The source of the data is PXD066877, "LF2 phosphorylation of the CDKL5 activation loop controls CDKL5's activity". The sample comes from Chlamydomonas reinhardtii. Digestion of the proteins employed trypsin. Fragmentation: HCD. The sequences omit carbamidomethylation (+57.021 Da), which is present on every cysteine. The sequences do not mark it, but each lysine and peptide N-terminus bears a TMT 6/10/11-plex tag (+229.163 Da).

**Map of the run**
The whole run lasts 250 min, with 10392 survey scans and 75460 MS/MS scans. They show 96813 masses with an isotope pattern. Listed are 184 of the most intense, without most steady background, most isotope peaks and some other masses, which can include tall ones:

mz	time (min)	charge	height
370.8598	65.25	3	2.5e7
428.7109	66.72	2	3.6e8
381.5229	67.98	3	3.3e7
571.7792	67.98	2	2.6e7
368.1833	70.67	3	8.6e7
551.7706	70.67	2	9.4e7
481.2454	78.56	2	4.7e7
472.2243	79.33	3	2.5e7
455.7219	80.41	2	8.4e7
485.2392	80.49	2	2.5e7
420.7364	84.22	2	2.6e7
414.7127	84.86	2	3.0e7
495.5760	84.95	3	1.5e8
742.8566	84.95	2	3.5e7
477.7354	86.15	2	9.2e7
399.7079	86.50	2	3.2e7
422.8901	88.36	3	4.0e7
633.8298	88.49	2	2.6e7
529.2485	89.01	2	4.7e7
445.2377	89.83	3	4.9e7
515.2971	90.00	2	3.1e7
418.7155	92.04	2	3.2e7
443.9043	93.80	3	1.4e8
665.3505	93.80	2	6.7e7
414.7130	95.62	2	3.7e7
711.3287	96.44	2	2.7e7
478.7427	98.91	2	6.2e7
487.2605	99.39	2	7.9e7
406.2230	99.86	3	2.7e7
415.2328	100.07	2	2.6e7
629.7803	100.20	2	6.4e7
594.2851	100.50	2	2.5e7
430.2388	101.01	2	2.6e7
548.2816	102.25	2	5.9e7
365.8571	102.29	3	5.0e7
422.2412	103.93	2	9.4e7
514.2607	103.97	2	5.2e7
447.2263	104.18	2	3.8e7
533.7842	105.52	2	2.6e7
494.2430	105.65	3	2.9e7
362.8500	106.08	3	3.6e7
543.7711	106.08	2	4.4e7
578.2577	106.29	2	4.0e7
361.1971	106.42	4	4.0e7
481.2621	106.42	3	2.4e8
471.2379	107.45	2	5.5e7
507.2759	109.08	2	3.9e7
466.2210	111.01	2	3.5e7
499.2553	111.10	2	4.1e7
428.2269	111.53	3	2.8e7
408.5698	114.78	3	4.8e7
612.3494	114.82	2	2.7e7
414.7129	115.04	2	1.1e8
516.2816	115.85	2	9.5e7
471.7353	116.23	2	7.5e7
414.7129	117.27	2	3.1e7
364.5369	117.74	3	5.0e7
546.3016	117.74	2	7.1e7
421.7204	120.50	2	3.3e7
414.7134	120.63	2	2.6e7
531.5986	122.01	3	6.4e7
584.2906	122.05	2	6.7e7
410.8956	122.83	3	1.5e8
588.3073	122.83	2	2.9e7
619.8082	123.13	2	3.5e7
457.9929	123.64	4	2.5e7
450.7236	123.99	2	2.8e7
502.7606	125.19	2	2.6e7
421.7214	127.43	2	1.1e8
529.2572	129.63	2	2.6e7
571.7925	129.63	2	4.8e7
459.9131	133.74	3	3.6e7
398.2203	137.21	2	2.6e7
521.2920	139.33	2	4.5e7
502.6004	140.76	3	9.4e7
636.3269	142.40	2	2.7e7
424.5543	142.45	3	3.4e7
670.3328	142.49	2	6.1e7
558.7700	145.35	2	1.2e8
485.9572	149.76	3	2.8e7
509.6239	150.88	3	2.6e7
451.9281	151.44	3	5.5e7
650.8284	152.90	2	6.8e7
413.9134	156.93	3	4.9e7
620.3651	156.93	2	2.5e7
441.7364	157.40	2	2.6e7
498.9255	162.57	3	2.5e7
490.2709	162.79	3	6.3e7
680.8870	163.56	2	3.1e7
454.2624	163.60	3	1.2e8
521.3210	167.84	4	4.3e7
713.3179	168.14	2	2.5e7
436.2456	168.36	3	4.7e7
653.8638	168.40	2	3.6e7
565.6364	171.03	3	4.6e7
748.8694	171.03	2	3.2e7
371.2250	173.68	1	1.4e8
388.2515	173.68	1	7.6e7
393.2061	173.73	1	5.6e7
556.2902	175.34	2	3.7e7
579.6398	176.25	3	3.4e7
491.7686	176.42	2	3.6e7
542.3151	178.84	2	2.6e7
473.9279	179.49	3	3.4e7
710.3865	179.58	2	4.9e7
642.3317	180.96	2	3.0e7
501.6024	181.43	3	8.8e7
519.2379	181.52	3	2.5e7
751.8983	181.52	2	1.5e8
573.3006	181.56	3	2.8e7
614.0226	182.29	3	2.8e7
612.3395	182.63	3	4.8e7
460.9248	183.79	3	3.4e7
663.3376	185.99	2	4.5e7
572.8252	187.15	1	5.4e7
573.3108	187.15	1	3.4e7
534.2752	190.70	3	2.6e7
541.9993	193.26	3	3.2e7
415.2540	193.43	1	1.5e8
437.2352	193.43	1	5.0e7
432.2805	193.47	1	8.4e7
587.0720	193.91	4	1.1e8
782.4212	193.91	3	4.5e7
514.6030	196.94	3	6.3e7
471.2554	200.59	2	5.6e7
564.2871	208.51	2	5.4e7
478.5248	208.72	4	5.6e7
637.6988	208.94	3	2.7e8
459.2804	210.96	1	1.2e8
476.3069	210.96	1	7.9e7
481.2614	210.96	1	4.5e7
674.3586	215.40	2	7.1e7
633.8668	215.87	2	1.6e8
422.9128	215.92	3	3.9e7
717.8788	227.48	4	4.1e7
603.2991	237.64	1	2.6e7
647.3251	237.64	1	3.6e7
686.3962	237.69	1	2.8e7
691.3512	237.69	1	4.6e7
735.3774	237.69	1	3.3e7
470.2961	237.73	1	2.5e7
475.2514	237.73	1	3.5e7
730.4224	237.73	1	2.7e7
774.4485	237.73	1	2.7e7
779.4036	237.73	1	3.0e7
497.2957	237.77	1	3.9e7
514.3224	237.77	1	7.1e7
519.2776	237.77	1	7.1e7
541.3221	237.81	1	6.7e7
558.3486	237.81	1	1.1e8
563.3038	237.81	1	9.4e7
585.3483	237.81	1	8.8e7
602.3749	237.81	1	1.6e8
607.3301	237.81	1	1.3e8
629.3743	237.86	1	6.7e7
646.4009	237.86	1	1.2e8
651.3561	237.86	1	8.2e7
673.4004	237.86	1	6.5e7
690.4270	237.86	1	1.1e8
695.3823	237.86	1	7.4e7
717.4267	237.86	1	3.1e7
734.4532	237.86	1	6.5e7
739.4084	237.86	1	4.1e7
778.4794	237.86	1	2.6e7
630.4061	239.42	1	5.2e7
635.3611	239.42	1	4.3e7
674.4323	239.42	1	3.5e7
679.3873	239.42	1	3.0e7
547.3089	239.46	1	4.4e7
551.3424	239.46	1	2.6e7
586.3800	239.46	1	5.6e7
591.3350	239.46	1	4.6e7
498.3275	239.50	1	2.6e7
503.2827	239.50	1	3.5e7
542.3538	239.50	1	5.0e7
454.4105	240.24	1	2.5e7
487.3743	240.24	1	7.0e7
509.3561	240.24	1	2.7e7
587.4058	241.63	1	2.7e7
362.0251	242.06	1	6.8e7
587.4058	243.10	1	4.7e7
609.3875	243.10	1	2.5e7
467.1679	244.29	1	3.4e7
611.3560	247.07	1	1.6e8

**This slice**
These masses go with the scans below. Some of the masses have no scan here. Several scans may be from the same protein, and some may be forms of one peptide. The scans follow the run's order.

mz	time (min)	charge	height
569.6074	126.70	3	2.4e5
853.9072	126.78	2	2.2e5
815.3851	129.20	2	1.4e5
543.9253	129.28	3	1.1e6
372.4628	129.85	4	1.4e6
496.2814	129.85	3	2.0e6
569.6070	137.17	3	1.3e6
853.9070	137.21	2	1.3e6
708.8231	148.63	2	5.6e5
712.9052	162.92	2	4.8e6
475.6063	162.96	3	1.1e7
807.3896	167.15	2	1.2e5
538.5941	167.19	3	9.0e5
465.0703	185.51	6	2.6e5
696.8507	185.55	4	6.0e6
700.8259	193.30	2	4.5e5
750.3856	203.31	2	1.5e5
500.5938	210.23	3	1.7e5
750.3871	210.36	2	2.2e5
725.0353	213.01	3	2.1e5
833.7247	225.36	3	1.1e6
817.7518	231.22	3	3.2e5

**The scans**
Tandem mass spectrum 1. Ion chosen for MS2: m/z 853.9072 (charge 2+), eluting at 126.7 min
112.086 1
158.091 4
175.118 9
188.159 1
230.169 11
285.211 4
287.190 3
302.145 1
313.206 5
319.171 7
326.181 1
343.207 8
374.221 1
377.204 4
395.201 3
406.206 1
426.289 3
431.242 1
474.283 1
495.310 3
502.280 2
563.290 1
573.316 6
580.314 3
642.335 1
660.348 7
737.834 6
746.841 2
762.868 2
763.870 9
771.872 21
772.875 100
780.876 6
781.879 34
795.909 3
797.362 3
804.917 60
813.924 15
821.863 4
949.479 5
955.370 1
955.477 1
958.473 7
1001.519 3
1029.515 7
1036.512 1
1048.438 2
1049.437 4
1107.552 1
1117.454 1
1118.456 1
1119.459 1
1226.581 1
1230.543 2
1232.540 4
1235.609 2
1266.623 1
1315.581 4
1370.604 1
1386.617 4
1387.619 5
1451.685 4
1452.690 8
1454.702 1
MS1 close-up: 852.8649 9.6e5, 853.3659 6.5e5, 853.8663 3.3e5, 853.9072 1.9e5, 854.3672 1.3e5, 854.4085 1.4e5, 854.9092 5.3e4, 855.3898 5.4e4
Candidate peptides:
#1 GSGAASPSNAPAS[Phospho]PAR	0.99
Ions assigned: 175.118 = y1 | 343.207 = y3 | 287.190 = b1 | 374.221 = b2 | 431.242 = b3 | 502.280 = b4 | 573.316 = b5 | 660.348 = b6 | 958.473 = b9 | 1029.515 = b10 | 158.091 = y1-17 | 326.181 = y3-17 | 580.314 = y6-98 | 949.479 = y10-98 | 1036.512 = y11-98 | 1117.454 = y11-17 | 1107.552 = y12-98 | 1235.609 = y14-98 | 1315.581 = y14-18 | 642.335 = b6-18 | 1266.623 = b13-98 | 474.283 = a4 | 1001.519 = a10 | 804.917 = prec-98(2+) | 112.086 = immonium R-17 | 230.169 = whole tag | 1118.456 = y11-17 M+1 | 1119.459 = y11-17 M+2

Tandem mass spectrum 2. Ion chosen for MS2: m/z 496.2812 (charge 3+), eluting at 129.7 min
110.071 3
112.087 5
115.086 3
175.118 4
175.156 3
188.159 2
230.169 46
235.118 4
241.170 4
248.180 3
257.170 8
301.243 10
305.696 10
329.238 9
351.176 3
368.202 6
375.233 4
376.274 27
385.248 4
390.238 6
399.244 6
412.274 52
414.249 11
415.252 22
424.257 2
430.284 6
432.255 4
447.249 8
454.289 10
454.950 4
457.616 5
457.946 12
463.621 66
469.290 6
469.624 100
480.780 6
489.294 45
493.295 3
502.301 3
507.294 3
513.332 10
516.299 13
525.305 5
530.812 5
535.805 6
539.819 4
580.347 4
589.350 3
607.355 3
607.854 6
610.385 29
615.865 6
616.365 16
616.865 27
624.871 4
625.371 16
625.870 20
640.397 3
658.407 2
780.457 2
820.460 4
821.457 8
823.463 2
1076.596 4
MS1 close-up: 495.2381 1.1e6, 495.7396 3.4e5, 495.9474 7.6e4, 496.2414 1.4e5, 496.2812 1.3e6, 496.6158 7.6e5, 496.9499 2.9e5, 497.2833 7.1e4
Candidate peptides:
#1 VT[Phospho]PNRPHK	0.98
Ions assigned: 376.274 = y1 | 513.332 = y2 | 257.170 = y2(2+) | 610.385 = y3 | 305.696 = y3(2+) | 489.294 = y6(2+) | 329.238 = b1 | 375.233 = y4-17(2+) | 432.255 = y5-17(2+) | 480.780 = y6-17(2+) | 530.812 = y7-98(2+) | 412.274 = b2-98 | 390.238 = b5-98(2+) | 507.294 = b7-98(2+) | 301.243 = a1 | 463.621 = prec-98(3+) | 235.118 = PH internal | 368.202 = PNR internal | 110.071 = immonium H | 112.087 = immonium R-17 | 230.169 = whole tag

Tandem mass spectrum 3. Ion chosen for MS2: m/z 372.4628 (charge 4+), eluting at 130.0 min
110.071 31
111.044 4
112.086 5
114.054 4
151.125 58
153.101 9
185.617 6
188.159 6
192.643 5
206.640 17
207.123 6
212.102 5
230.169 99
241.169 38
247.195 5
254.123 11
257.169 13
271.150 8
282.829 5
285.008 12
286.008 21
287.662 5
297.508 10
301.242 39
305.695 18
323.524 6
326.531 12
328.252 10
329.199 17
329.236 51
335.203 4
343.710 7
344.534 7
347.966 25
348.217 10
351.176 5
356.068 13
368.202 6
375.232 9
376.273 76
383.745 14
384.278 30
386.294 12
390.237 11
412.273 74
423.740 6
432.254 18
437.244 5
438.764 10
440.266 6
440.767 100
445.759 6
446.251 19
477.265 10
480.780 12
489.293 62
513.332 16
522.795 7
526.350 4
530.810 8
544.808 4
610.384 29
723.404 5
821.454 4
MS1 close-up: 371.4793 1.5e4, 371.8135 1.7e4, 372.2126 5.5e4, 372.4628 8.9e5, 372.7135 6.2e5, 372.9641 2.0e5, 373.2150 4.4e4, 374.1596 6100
The same neutral mass as scan 2, at another charge and at about the same time. The peaks in common include that scan's b1, y1, y2, y2(2+), y3, y3(2+) and y6(2+).
Candidate peptides:
#1 VT[Phospho]PNRPHK	0.99
Ions assigned: 376.273 = y1 | 513.332 = y2 | 257.169 = y2(2+) | 610.384 = y3 | 305.695 = y3(2+) | 383.745 = y4(2+) | 440.767 = y5(2+) | 489.293 = y6(2+) | 326.531 = y6(3+) | 329.236 = b1 | 375.232 = y4-17(2+) | 432.254 = y5-17(2+) | 480.780 = y6-17(2+) | 530.810 = y7-98(2+) | 412.273 = b2-98 | 390.237 = b5-98(2+) | 438.764 = b6-98(2+) | 301.242 = a1 | 347.966 = prec-98(4+) | 368.202 = prec-17(4+) | 212.102 = PN internal | 271.150 = NR internal | 110.071 = immonium H | 112.086 = immonium R-17 | 230.169 = whole tag | 348.217 = prec-98(4+) M+1

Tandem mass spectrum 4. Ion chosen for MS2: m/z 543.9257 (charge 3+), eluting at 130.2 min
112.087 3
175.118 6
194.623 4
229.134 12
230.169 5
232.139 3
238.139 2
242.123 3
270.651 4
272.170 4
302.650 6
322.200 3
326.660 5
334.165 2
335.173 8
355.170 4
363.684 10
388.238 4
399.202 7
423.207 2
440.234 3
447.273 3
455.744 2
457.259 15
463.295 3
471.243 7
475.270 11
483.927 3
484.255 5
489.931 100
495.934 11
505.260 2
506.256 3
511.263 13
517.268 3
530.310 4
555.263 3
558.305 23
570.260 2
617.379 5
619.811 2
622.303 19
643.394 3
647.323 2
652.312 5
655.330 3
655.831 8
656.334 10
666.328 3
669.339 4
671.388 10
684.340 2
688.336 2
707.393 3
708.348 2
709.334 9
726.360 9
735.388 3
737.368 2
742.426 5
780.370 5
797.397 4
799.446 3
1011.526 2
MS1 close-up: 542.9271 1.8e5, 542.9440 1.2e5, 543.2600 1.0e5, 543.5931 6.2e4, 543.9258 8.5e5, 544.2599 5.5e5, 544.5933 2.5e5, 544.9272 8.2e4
Candidate peptides:
#1 GTSM[Oxidation]IAGPDS[Phospho]RGR	0.99
Ions assigned: 175.118 = y1 | 232.139 = y2 | 194.623 = y3(2+) | 388.238 = b2 | 475.270 = b3 | 622.303 = b4 | 735.388 = b5 | 229.134 = y4-98(2+) | 669.339 = y6-98 | 335.173 = y6-98(2+) | 726.360 = y7-98 | 363.684 = y7-98(2+) | 797.397 = y8-98 | 399.202 = y8-98(2+) | 455.744 = y9-98(2+) | 457.259 = b3-18 | 558.305 = b4-64 | 671.388 = b5-64 | 742.426 = b6-64 | 799.446 = b7-64 | 1011.526 = b9-64 | 447.273 = a3 | 707.393 = a5 | 511.263 = prec-98(3+) | 112.087 = immonium R-17 | 230.169 = whole tag

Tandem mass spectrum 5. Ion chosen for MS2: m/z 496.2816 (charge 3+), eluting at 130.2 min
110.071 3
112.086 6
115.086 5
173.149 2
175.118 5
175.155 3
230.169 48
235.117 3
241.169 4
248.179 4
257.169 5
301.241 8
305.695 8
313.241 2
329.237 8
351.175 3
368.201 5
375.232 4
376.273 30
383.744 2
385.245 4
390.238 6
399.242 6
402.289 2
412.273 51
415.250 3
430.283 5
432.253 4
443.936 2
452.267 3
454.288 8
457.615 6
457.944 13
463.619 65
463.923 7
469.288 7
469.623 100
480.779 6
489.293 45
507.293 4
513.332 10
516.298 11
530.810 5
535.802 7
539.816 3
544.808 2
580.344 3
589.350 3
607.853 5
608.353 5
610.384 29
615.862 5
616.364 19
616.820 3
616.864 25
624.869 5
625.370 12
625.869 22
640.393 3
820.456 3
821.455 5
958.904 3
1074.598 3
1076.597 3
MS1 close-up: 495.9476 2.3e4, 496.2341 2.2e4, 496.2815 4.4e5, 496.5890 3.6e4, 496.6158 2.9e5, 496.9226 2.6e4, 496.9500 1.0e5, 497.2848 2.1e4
The same neutral mass as scan 3, at another charge and at about the same time. The peaks in common include that scan's b1, y1, y2, y2(2+), y3, y3(2+), y4(2+) and y6(2+).
Candidate peptides:
#1 VT[Phospho]PNRPHK	0.99
Ions assigned: 376.273 = y1 | 513.332 = y2 | 257.169 = y2(2+) | 610.384 = y3 | 305.695 = y3(2+) | 383.744 = y4(2+) | 489.293 = y6(2+) | 329.237 = b1 | 375.232 = y4-17(2+) | 432.253 = y5-17(2+) | 480.779 = y6-17(2+) | 530.810 = y7-98(2+) | 412.273 = b2-98 | 390.238 = b5-98(2+) | 507.293 = b7-98(2+) | 301.241 = a1 | 463.619 = prec-98(3+) | 235.117 = PH internal | 368.201 = PNR internal | 110.071 = immonium H | 112.086 = immonium R-17 | 230.169 = whole tag

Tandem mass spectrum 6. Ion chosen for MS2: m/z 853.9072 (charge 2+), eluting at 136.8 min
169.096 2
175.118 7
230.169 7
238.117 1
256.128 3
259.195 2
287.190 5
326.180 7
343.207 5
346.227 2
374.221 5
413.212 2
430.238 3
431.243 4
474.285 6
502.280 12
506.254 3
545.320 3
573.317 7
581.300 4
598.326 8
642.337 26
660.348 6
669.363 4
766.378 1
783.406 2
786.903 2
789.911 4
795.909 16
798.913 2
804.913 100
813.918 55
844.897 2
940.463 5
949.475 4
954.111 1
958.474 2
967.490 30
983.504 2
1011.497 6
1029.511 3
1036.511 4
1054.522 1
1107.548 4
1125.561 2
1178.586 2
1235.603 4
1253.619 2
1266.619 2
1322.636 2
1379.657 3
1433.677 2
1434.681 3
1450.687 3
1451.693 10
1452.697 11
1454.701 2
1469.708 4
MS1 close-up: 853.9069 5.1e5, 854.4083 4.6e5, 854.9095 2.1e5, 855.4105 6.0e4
The same precursor as scan 1, but 10 min later. A modification may sit on another residue here, which would move the fragments between the two sites. The peaks in common include scan 1's b1, b2, b3, b4, b5, y1 and y3.
Candidate peptides:
#1 GSGAAS[Phospho]PSNAPASPAR	0.95
Ions assigned: 175.118 = y1 | 343.207 = y3 | 430.238 = y4 | 598.326 = y6 | 669.363 = y7 | 783.406 = y8 | 967.490 = y10 | 287.190 = b1 | 374.221 = b2 | 431.243 = b3 | 502.280 = b4 | 573.317 = b5 | 326.180 = y3-17 | 413.212 = y4-17 | 581.300 = y6-17 | 766.378 = y8-17 | 949.475 = y10-18 | 1036.511 = y11-98 | 1107.548 = y12-98 | 1178.586 = y13-98 | 1235.603 = y14-98 | 1322.636 = y15-98 | 642.337 = b6-98 | 940.463 = b9-98 | 1011.497 = b10-98 | 1266.619 = b13-98 | 259.195 = a1 | 346.227 = a2 | 474.285 = a4 | 545.320 = a5 | 804.913 = prec-98(2+) | 844.897 = prec-18(2+) | 169.096 = AP internal | 238.117 = PAS-18 internal | 256.128 = PAS internal | 230.169 = whole tag

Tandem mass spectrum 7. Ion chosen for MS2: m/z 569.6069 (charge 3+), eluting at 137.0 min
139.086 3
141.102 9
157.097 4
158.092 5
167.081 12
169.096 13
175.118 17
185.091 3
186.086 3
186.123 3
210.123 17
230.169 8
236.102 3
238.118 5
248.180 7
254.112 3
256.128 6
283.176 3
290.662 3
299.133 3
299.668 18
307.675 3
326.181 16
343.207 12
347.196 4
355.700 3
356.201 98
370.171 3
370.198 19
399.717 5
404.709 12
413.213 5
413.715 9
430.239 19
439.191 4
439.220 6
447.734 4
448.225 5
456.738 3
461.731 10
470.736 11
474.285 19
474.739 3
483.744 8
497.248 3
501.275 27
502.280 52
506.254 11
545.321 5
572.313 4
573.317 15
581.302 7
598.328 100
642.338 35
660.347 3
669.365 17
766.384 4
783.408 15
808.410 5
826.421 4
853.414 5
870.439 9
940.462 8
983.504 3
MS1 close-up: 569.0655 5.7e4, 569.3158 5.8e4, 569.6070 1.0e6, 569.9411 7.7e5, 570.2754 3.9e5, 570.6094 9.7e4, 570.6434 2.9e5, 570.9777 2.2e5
Same neutral mass as scan 1, at another charge, but 10 min later. A modification may sit on another residue here, which would move the fragments between the two sites. The peaks in common include that scan's b4, b5, y1 and y3.
Candidate peptides:
#1 GSGAAS[Phospho]PSNAPASPAR	0.98
Ions assigned: 175.118 = y1 | 343.207 = y3 | 430.239 = y4 | 501.275 = y5 | 598.328 = y6 | 299.668 = y6(2+) | 669.365 = y7 | 783.408 = y8 | 870.439 = y9 | 502.280 = b4 | 573.317 = b5 | 158.092 = y1-17 | 326.181 = y3-17 | 413.213 = y4-17 | 581.302 = y6-17 | 290.662 = y6-18(2+) | 766.384 = y8-17 | 853.414 = y9-17 | 642.338 = b6-98 | 826.421 = b8-98 | 940.462 = b9-98 | 474.285 = a4 | 545.321 = a5 | 141.102 = AP-28 internal | 157.097 = PS-28 internal | 167.081 = PS-18 internal | 169.096 = AP internal | 185.091 = PS internal | 186.086 = NA internal | 238.118 = PAS-18 internal | 256.128 = PAS internal | 299.133 = PSN internal | 370.171 = PSNA internal | 230.169 = whole tag

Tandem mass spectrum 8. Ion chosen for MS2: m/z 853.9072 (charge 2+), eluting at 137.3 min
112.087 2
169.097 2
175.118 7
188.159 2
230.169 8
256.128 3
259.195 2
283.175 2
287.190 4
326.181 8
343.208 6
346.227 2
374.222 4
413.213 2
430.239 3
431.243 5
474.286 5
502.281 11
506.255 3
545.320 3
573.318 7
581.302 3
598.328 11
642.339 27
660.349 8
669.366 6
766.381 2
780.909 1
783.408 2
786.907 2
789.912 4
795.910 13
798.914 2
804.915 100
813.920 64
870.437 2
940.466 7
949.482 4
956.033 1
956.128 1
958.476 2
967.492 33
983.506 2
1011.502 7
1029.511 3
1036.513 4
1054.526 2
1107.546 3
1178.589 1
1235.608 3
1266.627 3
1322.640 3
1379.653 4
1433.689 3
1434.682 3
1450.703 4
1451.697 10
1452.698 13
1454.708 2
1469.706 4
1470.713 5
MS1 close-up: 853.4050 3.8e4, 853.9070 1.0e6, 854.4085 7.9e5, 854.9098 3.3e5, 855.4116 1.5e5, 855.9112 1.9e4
The same precursor as scan 1, but 11 min later. A modification may sit on another residue here, which would move the fragments between the two sites. Recurring here: scan 1's b1, b2, b3, b4, b5, y1 and y3.
Candidate peptides:
#1 GSGAAS[Phospho]PSNAPASPAR	0.98
Ions assigned: 175.118 = y1 | 343.208 = y3 | 430.239 = y4 | 598.328 = y6 | 669.366 = y7 | 783.408 = y8 | 870.437 = y9 | 967.492 = y10 | 287.190 = b1 | 374.222 = b2 | 431.243 = b3 | 502.281 = b4 | 573.318 = b5 | 326.181 = y3-17 | 413.213 = y4-17 | 581.302 = y6-17 | 766.381 = y8-17 | 949.482 = y10-18 | 1036.513 = y11-98 | 1107.546 = y12-98 | 1178.589 = y13-98 | 1235.608 = y14-98 | 1322.640 = y15-98 | 642.339 = b6-98 | 940.466 = b9-98 | 1011.502 = b10-98 | 1266.627 = b13-98 | 259.195 = a1 | 346.227 = a2 | 474.286 = a4 | 545.320 = a5 | 804.915 = prec-98(2+) | 169.097 = AP internal | 256.128 = PAS internal | 112.087 = immonium R-17 | 230.169 = whole tag

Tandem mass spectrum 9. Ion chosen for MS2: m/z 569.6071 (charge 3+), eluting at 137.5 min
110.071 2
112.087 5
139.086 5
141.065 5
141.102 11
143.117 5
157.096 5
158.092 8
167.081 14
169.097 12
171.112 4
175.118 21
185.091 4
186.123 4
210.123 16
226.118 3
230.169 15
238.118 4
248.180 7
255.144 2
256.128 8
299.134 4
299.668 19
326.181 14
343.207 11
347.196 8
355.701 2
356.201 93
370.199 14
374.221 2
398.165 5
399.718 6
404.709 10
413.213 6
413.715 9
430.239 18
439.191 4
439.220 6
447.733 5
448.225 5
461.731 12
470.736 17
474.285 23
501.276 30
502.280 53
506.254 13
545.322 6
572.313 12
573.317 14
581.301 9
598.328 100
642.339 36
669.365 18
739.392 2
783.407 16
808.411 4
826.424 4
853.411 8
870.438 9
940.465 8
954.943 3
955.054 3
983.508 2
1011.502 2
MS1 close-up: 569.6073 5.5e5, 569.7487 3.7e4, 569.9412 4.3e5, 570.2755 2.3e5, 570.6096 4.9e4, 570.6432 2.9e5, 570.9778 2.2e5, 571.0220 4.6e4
Same neutral mass as scan 1, at another charge, but 11 min later. A modification may sit on another residue here, which would move the fragments between the two sites. Shared peaks include scan 1's b2, b4, b5, y1 and y3.
Candidate peptides:
#1 GSGAAS[Phospho]PSNAPASPAR	0.99
Ions assigned: 175.118 = y1 | 343.207 = y3 | 430.239 = y4 | 501.276 = y5 | 598.328 = y6 | 299.668 = y6(2+) | 669.365 = y7 | 783.407 = y8 | 870.438 = y9 | 374.221 = b2 | 502.280 = b4 | 573.317 = b5 | 158.092 = y1-17 | 326.181 = y3-17 | 413.213 = y4-17 | 581.301 = y6-17 | 853.411 = y9-17 | 642.339 = b6-98 | 739.392 = b7-98 | 826.424 = b8-98 | 940.465 = b9-98 | 1011.502 = b10-98 | 474.285 = a4 | 545.322 = a5 | 141.102 = AP-28 internal | 157.096 = PS-28 internal | 167.081 = PS-18 internal | 169.097 = AP internal | 185.091 = PS internal | 238.118 = PAS-18 internal | 256.128 = PAS internal | 299.134 = PSN internal | 112.087 = immonium R-17 | 230.169 = whole tag

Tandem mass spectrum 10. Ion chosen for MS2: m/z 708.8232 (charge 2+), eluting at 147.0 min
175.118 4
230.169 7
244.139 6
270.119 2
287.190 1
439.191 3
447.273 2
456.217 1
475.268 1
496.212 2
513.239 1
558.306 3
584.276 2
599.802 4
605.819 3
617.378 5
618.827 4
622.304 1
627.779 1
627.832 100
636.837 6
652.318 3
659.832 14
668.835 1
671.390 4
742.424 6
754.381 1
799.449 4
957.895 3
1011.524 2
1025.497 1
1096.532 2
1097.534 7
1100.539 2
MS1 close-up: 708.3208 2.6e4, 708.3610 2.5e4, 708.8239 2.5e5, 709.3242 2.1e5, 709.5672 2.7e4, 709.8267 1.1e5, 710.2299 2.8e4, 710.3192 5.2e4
Against scan 4, the neutral mass is about 213.12 Da lighter. Recurring here: that scan's b3, b4 and y1.
Candidate peptides:
#1 GTSM[Oxidation]IAGPDS[Phospho]R	0.99
Ions assigned: 175.118 = y1 | 287.190 = b1 | 475.268 = b3 | 622.304 = b4 | 244.139 = y2-98 | 456.217 = y4-98 | 513.239 = y5-98 | 584.276 = y6-98 | 558.306 = b4-64 | 671.390 = b5-64 | 742.424 = b6-64 | 799.449 = b7-64 | 1011.524 = b9-64 | 447.273 = a3 | 659.832 = prec-98(2+) | 230.169 = whole tag

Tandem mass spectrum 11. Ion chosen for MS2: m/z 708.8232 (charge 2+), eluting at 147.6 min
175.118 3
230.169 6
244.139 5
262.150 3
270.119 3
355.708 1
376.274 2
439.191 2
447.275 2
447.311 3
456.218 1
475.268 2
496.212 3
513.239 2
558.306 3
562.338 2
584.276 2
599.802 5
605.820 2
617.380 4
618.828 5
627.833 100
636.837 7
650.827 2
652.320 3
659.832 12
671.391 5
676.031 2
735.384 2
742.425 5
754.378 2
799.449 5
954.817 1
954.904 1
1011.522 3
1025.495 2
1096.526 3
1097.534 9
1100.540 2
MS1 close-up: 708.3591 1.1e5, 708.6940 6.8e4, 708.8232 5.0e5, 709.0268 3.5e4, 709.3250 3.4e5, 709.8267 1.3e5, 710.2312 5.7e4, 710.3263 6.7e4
Relative to scan 4, this peptide measures about 213.12 Da lighter. Shared peaks include scan 4's b3, b5 and y1.
Candidate peptides:
#1 GTSM[Oxidation]IAGPDS[Phospho]R	0.90
Ions assigned: 175.118 = y1 | 475.268 = b3 | 735.384 = b5 | 244.139 = y2-98 | 456.218 = y4-98 | 513.239 = y5-98 | 584.276 = y6-98 | 558.306 = b4-64 | 671.391 = b5-64 | 742.425 = b6-64 | 799.449 = b7-64 | 447.275 = a3 | 659.832 = prec-98(2+) | 230.169 = whole tag

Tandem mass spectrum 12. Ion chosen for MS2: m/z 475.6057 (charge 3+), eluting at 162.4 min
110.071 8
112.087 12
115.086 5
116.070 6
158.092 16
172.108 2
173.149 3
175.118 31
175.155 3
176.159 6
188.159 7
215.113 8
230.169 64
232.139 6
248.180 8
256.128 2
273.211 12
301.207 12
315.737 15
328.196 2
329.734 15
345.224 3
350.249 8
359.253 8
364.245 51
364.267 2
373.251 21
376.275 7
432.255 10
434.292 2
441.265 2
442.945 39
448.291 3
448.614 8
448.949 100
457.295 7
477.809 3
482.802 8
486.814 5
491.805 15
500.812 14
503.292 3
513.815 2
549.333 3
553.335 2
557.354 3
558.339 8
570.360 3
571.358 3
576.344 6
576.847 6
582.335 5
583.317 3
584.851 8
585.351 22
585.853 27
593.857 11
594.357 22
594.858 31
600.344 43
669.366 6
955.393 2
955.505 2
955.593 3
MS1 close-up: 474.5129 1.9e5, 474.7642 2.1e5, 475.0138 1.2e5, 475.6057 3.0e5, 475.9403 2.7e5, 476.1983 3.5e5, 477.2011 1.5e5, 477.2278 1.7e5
Candidate peptides:
#1 AKS[Phospho]PASLGR	0.99
Ions assigned: 175.118 = y1 | 232.139 = y2 | 345.224 = y3 | 432.255 = y4 | 503.292 = y5 | 600.344 = y6 | 301.207 = b1 | 329.734 = b2(2+) | 158.092 = y1-17 | 215.113 = y2-17 | 328.196 = y3-17 | 582.335 = y6-18 | 583.317 = y6-17 | 669.366 = y7-98 | 513.815 = y8-98(2+) | 364.245 = b3-98(2+) | 448.291 = b5-98(2+) | 491.805 = b6-98(2+) | 273.211 = a1 | 442.945 = prec-98(3+) | 256.128 = PAS internal | 112.087 = immonium R-17 | 230.169 = whole tag

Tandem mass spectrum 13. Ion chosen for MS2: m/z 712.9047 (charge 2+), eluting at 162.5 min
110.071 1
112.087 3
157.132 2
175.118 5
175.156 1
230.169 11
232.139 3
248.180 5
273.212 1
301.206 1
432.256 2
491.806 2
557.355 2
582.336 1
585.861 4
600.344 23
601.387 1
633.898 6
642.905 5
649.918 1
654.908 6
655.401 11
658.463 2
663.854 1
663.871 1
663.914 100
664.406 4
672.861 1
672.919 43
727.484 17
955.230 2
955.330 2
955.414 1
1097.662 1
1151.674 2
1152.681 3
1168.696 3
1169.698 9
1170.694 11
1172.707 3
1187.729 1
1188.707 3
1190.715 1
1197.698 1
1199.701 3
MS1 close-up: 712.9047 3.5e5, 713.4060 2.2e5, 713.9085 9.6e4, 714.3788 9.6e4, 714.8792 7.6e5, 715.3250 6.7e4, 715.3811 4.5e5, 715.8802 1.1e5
Same neutral mass as scan 12, at another charge and at about the same time. Shared peaks include scan 12's b1, y1, y2, y4 and y6.
Candidate peptides:
#1 AKS[Phospho]PASLGR	0.99
Ions assigned: 175.118 = y1 | 232.139 = y2 | 432.256 = y4 | 600.344 = y6 | 301.206 = b1 | 658.463 = b2 | 582.336 = y6-18 | 727.484 = b3-98 | 491.806 = b6-98(2+) | 273.212 = a1 | 663.914 = prec-98(2+) | 112.087 = immonium R-17 | 230.169 = whole tag

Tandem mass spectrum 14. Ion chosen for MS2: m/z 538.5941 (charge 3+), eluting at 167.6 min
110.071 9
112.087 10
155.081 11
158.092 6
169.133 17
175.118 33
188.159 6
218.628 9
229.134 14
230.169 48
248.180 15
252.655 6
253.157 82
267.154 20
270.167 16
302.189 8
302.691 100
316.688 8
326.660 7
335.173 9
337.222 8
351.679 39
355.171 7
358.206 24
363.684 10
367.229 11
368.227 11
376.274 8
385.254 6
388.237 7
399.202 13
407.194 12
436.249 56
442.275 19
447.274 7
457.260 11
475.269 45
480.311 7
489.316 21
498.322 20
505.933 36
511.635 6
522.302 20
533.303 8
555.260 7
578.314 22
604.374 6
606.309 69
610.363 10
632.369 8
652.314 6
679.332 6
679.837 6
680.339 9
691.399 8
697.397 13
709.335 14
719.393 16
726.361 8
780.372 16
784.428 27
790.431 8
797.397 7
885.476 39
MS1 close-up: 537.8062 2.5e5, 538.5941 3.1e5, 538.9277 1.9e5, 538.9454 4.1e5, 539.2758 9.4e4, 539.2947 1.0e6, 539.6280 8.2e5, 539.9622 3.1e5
Against scan 4, the neutral mass is about 15.99 Da lighter. Shared peaks include that scan's b2, b3 and y1. Moved by the same mass: that scan's b4 to 606.309, b5 to 719.393.
Candidate peptides:
#1 GTSMIAGPDS[Phospho]RGR	0.99
Ions assigned: 175.118 = y1 | 388.237 = b2 | 475.269 = b3 | 606.309 = b4 | 719.393 = b5 | 790.431 = b6 | 158.092 = y1-17 | 229.134 = y4-98(2+) | 335.173 = y6-98(2+) | 726.361 = y7-98 | 363.684 = y7-98(2+) | 797.397 = y8-98 | 399.202 = y8-98(2+) | 457.260 = b3-18 | 447.274 = a3 | 578.314 = a4 | 691.399 = a5 | 505.933 = prec-98(3+) | 112.087 = immonium R-17 | 230.169 = whole tag

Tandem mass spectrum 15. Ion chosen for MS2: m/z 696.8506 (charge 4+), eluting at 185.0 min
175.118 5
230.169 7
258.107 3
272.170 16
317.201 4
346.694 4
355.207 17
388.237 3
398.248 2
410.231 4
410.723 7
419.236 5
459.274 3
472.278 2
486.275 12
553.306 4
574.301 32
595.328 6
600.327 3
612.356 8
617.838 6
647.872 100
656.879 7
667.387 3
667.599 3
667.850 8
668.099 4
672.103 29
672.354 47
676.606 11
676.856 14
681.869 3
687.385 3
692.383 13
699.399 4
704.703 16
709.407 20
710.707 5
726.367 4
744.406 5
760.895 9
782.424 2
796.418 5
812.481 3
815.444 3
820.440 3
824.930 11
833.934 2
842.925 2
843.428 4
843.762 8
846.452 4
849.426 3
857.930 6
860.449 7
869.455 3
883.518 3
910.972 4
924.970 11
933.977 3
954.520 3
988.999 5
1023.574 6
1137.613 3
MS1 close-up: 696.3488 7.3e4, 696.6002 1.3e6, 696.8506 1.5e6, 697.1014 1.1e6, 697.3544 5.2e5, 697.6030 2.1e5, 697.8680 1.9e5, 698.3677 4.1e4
Candidate peptides:
#1 SAADLGARPPS[Phospho]AGTGAGAEQPPSRPR via the M+1 peak	0.99
Ions assigned: 175.118 = y1 | 272.170 = y2 | 612.356 = y5 | 709.407 = y6 | 355.207 = y6(2+) | 419.236 = y7(2+) | 726.367 = y15(2+) | 317.201 = b1 | 388.237 = b2 | 459.274 = b3 | 574.301 = b4 | 687.385 = b5 | 744.406 = b6 | 815.444 = b7 | 486.275 = b8(2+) | 595.328 = y5-17 | 692.383 = y6-17 | 346.694 = y6-17(2+) | 820.440 = y7-17 | 410.231 = y7-18(2+) | 410.723 = y7-17(2+) | 857.930 = y18-98(2+) | 954.520 = b8-17 | 617.838 = b11-98(2+) | 681.869 = b13-98(2+) | 760.895 = b15-98(2+) | 796.418 = b16-98(2+) | 824.930 = b17-98(2+) | 860.449 = b18-98(2+) | 924.970 = b19-98(2+) | 988.999 = b20-98(2+) | 672.103 = prec-98(4+) | 258.107 = EQ internal | 398.248 = LGAR internal | 230.169 = whole tag | 672.354 = prec-98(4+) M+1

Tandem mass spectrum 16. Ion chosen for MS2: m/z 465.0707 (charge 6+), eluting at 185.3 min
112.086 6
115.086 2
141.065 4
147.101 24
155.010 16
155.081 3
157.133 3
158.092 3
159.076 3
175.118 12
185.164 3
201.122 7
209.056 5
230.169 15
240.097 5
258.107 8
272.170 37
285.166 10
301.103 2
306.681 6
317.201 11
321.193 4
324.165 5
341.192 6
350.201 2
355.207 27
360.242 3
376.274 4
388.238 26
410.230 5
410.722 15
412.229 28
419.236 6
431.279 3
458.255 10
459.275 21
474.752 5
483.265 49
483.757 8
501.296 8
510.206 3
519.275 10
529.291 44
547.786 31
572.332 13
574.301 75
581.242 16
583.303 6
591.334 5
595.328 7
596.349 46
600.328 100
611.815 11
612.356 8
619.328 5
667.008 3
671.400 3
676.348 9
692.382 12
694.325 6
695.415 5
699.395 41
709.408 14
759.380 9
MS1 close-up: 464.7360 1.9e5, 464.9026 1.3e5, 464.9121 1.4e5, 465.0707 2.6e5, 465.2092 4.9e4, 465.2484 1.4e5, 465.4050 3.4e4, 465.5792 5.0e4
Candidate peptides:
#1 SAADLGARPPS[Phospho]AGTGAGAEQPPSRPR via the M+2 peak	0.55
#2 SAADLGARPPSAGT[Phospho]GAGAEQPPSRPR via the M+2 peak	0.45
Ions assigned, assuming the first: 175.118 = y1 | 272.170 = y2 | 612.356 = y5 | 306.681 = y5(2+) | 709.408 = y6 | 355.207 = y6(2+) | 419.236 = y7(2+) | 483.757 = y8(2+) | 519.275 = y9(2+) | 547.786 = y10(2+) | 583.303 = y11(2+) | 611.815 = y12(2+) | 317.201 = b1 | 388.238 = b2 | 459.275 = b3 | 574.301 = b4 | 158.092 = y1-17 | 595.328 = y5-17 | 692.382 = y6-17 | 410.230 = y7-18(2+) | 410.722 = y7-17(2+) | 474.752 = y8-18(2+) | 360.242 = a2 | 431.279 = a3 | 141.065 = GT-18 internal | 159.076 = GT internal | 240.097 = EQ-18 internal | 258.107 = EQ internal | 285.166 = GAR internal | 341.192 = PSR internal | 112.086 = immonium R-17 | 230.169 = whole tag

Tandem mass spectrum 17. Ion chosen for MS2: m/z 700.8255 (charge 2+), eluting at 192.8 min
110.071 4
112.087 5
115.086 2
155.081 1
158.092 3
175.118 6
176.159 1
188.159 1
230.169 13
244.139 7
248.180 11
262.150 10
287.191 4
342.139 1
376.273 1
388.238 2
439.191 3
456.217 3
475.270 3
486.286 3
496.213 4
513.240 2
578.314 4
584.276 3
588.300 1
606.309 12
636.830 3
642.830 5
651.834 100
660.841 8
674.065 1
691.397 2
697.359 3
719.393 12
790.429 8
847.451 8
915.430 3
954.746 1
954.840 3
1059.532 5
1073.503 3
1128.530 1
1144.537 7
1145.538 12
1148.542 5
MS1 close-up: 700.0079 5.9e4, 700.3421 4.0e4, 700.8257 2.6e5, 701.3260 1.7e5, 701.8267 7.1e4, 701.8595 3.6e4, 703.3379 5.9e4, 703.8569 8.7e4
Compared with scan 10, this peptide measures about 16.00 Da lighter. Recurring here: scan 10's b1, b3 and y1. Moved by the same mass: scan 10's b4 to 606.309.
Candidate peptides:
#1 GTSMIAGPDS[Phospho]R	0.99
Ions assigned: 175.118 = y1 | 287.191 = b1 | 388.238 = b2 | 475.270 = b3 | 606.309 = b4 | 719.393 = b5 | 790.429 = b6 | 847.451 = b7 | 1059.532 = b9 | 158.092 = y1-17 | 244.139 = y2-98 | 456.217 = y4-98 | 513.240 = y5-98 | 584.276 = y6-98 | 697.359 = y7-98 | 915.430 = y9-98 | 588.300 = b4-18 | 578.314 = a4 | 691.397 = a5 | 651.834 = prec-98(2+) | 155.081 = GP internal | 112.087 = immonium R-17 | 230.169 = whole tag

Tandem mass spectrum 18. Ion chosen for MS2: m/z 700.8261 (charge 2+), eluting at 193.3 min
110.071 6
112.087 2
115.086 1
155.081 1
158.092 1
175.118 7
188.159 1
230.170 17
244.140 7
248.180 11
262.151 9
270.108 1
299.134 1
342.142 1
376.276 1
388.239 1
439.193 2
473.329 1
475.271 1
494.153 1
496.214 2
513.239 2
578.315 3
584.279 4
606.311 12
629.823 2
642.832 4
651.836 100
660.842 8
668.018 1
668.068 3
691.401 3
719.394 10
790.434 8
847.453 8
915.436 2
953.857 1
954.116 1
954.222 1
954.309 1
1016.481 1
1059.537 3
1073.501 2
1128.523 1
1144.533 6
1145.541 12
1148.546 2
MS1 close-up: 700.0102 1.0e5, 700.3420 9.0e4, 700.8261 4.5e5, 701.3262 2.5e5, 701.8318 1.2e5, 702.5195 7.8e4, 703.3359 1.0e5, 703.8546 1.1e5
The same precursor as scan 17. Recurring here: scan 17's b2, b3, b4, b5, b6, b7, b9 and y1.
Candidate peptides:
#1 GTSMIAGPDS[Phospho]R	0.99
Ions assigned: 175.118 = y1 | 388.239 = b2 | 475.271 = b3 | 606.311 = b4 | 719.394 = b5 | 790.434 = b6 | 847.453 = b7 | 1059.537 = b9 | 158.092 = y1-17 | 244.140 = y2-98 | 513.239 = y5-98 | 584.279 = y6-98 | 915.436 = y9-98 | 1016.481 = y10-98 | 578.315 = a4 | 691.401 = a5 | 651.836 = prec-98(2+) | 155.081 = GP internal | 270.108 = GPD internal | 112.087 = immonium R-17 | 230.170 = whole tag

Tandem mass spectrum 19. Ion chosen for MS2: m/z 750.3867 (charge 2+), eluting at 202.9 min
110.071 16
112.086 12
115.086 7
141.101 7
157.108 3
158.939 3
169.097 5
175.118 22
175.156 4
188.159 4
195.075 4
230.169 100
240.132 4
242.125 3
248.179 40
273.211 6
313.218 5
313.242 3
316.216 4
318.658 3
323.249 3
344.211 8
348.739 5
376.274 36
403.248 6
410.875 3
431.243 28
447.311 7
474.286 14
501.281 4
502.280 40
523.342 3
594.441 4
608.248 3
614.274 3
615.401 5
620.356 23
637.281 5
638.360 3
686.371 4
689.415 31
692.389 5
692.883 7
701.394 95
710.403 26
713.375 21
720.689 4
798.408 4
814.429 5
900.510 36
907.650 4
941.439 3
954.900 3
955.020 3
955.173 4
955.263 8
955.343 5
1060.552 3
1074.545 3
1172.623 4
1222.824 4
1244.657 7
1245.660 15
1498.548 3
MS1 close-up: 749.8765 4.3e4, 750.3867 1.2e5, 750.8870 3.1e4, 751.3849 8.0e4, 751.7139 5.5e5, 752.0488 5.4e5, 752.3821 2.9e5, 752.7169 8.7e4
Candidate peptides:
#1 NSAPNPS[Phospho]FK	0.99
Ions assigned: 376.274 = y1 | 523.342 = y2 | 344.211 = b1 | 431.243 = b2 | 502.280 = b3 | 713.375 = b5 | 689.415 = y4-98 | 900.510 = y6-98 | 316.216 = a1 | 403.248 = a2 | 474.286 = a3 | 701.394 = prec-98(2+) | 141.101 = AP-28 internal | 169.097 = AP internal | 230.169 = whole tag

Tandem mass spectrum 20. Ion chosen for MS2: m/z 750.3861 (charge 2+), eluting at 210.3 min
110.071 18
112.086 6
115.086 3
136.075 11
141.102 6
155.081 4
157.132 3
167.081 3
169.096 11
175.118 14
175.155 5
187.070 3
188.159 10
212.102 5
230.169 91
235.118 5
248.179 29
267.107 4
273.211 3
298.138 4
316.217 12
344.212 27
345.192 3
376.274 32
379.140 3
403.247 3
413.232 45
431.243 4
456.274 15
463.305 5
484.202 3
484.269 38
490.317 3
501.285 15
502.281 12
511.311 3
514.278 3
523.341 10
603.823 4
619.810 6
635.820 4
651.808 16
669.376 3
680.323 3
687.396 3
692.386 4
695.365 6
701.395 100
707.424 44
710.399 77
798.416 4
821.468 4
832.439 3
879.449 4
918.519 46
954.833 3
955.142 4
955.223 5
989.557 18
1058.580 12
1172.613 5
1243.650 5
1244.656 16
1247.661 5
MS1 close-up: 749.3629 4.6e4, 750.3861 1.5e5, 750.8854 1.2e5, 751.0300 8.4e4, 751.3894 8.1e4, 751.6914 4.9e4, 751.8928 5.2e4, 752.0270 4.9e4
Same precursor as scan 19, but 7 min later. A modification may sit on another residue here, which would move the fragments between the two sites. The peaks in common include that scan's b1, y1 and y2.
Candidate peptides:
#1 NS[Phospho]APNPSFK	0.99
Ions assigned: 376.274 = y1 | 523.341 = y2 | 707.424 = y4 | 821.468 = y5 | 918.519 = y6 | 989.557 = y7 | 344.212 = b1 | 1058.580 = y8-98 | 413.232 = b2-98 | 484.269 = b3-98 | 695.365 = b5-98 | 879.449 = b7-98 | 316.217 = a1 | 701.395 = prec-98(2+) | 141.102 = AP-28 internal | 169.096 = AP internal | 212.102 = PN internal | 230.169 = whole tag

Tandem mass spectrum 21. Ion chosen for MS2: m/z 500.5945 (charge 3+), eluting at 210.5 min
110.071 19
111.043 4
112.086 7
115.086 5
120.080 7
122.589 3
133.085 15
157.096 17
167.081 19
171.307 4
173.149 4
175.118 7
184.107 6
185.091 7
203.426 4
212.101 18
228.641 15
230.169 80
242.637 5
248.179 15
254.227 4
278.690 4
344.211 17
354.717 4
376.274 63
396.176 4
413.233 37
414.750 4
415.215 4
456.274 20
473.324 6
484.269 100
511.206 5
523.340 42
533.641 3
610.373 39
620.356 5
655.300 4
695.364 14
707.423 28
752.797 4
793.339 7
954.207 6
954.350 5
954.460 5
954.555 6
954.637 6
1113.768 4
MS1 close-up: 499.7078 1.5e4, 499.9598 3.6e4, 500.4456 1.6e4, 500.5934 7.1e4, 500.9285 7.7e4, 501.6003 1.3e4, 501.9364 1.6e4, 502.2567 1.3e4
Same neutral mass as scan 19, in a different charge state, but 8 min later. A modification may sit on another residue here, which would move the fragments between the two sites. Shared peaks include scan 19's b1, y1 and y2.
Candidate peptides:
#1 NS[Phospho]APNPSFK	0.99
Ions assigned: 376.274 = y1 | 523.340 = y2 | 610.373 = y3 | 707.423 = y4 | 344.211 = b1 | 511.206 = b2 | 793.339 = b5 | 413.233 = b2-98 | 484.269 = b3-98 | 695.364 = b5-98 | 157.096 = PS-28 internal | 167.081 = PS-18 internal | 184.107 = PN-28 internal | 185.091 = PS internal | 212.101 = PN internal | 120.080 = immonium F | 230.169 = whole tag

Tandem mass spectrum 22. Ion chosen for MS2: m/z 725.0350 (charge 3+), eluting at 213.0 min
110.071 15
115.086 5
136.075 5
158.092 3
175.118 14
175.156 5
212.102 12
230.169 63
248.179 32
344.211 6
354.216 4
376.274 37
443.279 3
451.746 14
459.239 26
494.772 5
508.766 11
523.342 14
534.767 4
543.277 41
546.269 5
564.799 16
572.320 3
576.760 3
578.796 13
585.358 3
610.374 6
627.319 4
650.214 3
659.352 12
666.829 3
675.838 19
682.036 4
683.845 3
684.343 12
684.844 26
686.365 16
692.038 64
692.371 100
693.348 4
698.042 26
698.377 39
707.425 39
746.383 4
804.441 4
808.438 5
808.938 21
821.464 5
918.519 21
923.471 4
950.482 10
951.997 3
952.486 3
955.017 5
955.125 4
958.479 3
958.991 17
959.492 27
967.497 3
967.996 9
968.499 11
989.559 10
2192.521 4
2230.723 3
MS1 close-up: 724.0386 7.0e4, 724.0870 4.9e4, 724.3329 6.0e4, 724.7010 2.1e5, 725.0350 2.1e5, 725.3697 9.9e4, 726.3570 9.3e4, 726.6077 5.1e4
Candidate peptides:
#1 NDSLSRNS[Phospho]APNPSFK via the M+1 peak	0.99
Ions assigned: 376.274 = y1 | 523.342 = y2 | 610.374 = y3 | 707.425 = y4 | 354.216 = y4(2+) | 821.464 = y5 | 918.519 = y6 | 989.559 = y7 | 344.211 = b1 | 459.239 = b2 | 546.269 = b3 | 659.352 = b4 | 746.383 = b5 | 451.746 = b6(2+) | 508.766 = b7(2+) | 804.441 = y5-17 | 808.438 = y13-98(2+) | 543.277 = b8-98(2+) | 578.796 = b9-98(2+) | 627.319 = b10-98(2+) | 684.343 = b11-98(2+) | 692.038 = prec-98(3+) | 230.169 = whole tag | 684.844 = b11-98(2+) M+1 | 692.371 = prec-98(3+) M+1 | 808.938 = y13-98(2+) M+1

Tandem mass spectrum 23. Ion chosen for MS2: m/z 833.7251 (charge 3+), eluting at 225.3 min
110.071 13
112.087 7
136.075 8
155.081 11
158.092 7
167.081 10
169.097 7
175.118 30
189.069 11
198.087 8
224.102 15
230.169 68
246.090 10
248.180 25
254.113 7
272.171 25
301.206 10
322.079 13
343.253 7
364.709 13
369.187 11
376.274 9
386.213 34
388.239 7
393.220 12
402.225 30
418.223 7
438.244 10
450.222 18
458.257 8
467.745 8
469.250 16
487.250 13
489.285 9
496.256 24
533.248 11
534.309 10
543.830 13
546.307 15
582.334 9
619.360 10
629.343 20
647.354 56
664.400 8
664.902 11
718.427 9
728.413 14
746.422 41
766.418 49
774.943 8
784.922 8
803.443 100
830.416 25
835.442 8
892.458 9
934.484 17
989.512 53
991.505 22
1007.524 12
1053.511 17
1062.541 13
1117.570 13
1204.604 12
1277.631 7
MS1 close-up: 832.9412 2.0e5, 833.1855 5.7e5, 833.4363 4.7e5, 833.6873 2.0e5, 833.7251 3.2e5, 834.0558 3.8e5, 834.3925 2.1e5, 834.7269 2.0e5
Candidate peptides:
#1 ASTGTVGMGAASGAPGS[Phospho]PSLM[Oxidation]PNR	0.98
Ions assigned: 175.118 = y1 | 386.213 = y3 | 533.248 = y4 | 830.416 = y7 | 301.206 = b1 | 388.239 = b2 | 489.285 = b3 | 546.307 = b4 | 647.354 = b5 | 746.422 = b6 | 803.443 = b7 | 934.484 = b8 | 991.505 = b9 | 1062.541 = b10 | 1277.631 = b13 | 158.092 = y1-17 | 369.187 = y3-17 | 469.250 = y4-64 | 582.334 = y5-64 | 766.418 = y7-64 | 450.222 = y8-98(2+) | 1053.511 = y10-98 | 629.343 = b5-18 | 728.413 = b6-18 | 619.360 = a5 | 718.427 = a6 | 155.081 = PG internal | 169.097 = AP internal | 189.069 = GM internal | 246.090 = GMG internal | 322.079 = PGS[Phospho] internal | 112.087 = immonium R-17 | 230.169 = whole tag

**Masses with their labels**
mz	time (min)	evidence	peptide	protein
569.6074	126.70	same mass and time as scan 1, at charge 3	GSGAASPSNAPAS[Phospho]PAR	Fibrocystin-L (A0A2K3DKH4)
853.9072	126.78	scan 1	GSGAASPSNAPAS[Phospho]PAR	Fibrocystin-L (A0A2K3DKH4)
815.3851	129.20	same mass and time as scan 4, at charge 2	GTSM[Oxidation]IAGPDS[Phospho]RGR	Fibrocystin-L (A0A2K3DKH4)
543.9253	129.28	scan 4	GTSM[Oxidation]IAGPDS[Phospho]RGR	Fibrocystin-L (A0A2K3DKH4)
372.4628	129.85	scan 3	VT[Phospho]PNRPHK	Fibrocystin-L (A0A2K3DKH4)
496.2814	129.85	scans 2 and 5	VT[Phospho]PNRPHK	Fibrocystin-L (A0A2K3DKH4)
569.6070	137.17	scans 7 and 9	GSGAAS[Phospho]PSNAPASPAR	Fibrocystin-L (A0A2K3DKH4)
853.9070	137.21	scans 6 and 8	GSGAAS[Phospho]PSNAPASPAR	Fibrocystin-L (A0A2K3DKH4)
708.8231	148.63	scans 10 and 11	GTSM[Oxidation]IAGPDS[Phospho]R	Fibrocystin-L (A0A2K3DKH4)
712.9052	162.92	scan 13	AKS[Phospho]PASLGR	Fibrocystin-L (A0A2K3DKH4)
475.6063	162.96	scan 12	AKS[Phospho]PASLGR	Fibrocystin-L (A0A2K3DKH4)
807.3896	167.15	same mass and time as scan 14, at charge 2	GTSMIAGPDS[Phospho]RGR	Fibrocystin-L (A0A2K3DKH4)
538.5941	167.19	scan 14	GTSMIAGPDS[Phospho]RGR	Fibrocystin-L (A0A2K3DKH4)
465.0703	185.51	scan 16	SAADLGARPPS[Phospho]AGTGAGAEQPPSRPR via the M+2 peak (site uncertain)	Fibrocystin-L (A0A2K3DKH4)
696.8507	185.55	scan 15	SAADLGARPPS[Phospho]AGTGAGAEQPPSRPR via the M+1 peak	Fibrocystin-L (A0A2K3DKH4)
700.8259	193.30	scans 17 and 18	GTSMIAGPDS[Phospho]R	Fibrocystin-L (A0A2K3DKH4)
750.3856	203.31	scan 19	NSAPNPS[Phospho]FK	Fibrocystin-L (A0A2K3DKH4)
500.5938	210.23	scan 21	NS[Phospho]APNPSFK	Fibrocystin-L (A0A2K3DKH4)
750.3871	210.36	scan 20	NS[Phospho]APNPSFK	Fibrocystin-L (A0A2K3DKH4)
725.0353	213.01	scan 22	NDSLSRNS[Phospho]APNPSFK via the M+1 peak	Fibrocystin-L (A0A2K3DKH4)
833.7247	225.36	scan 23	ASTGTVGMGAASGAPGS[Phospho]PSLM[Oxidation]PNR	Fibrocystin-L (A0A2K3DKH4)
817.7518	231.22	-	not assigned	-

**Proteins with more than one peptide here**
- Scans 1, 2, 3, 4, 5, 6, 7, 8, 9, 10, 11, 12, 13, 14, 15, 16, 17, 18, 19, 20, 21, 22 and 23: 9 peptides of Fibrocystin-L (CHLRE_07g340450v5, A0A2K3DKH4). These scans cover residues 4630-4653, 4704-4711, 4750-4765 and 4810-4872 of its 4952 residues.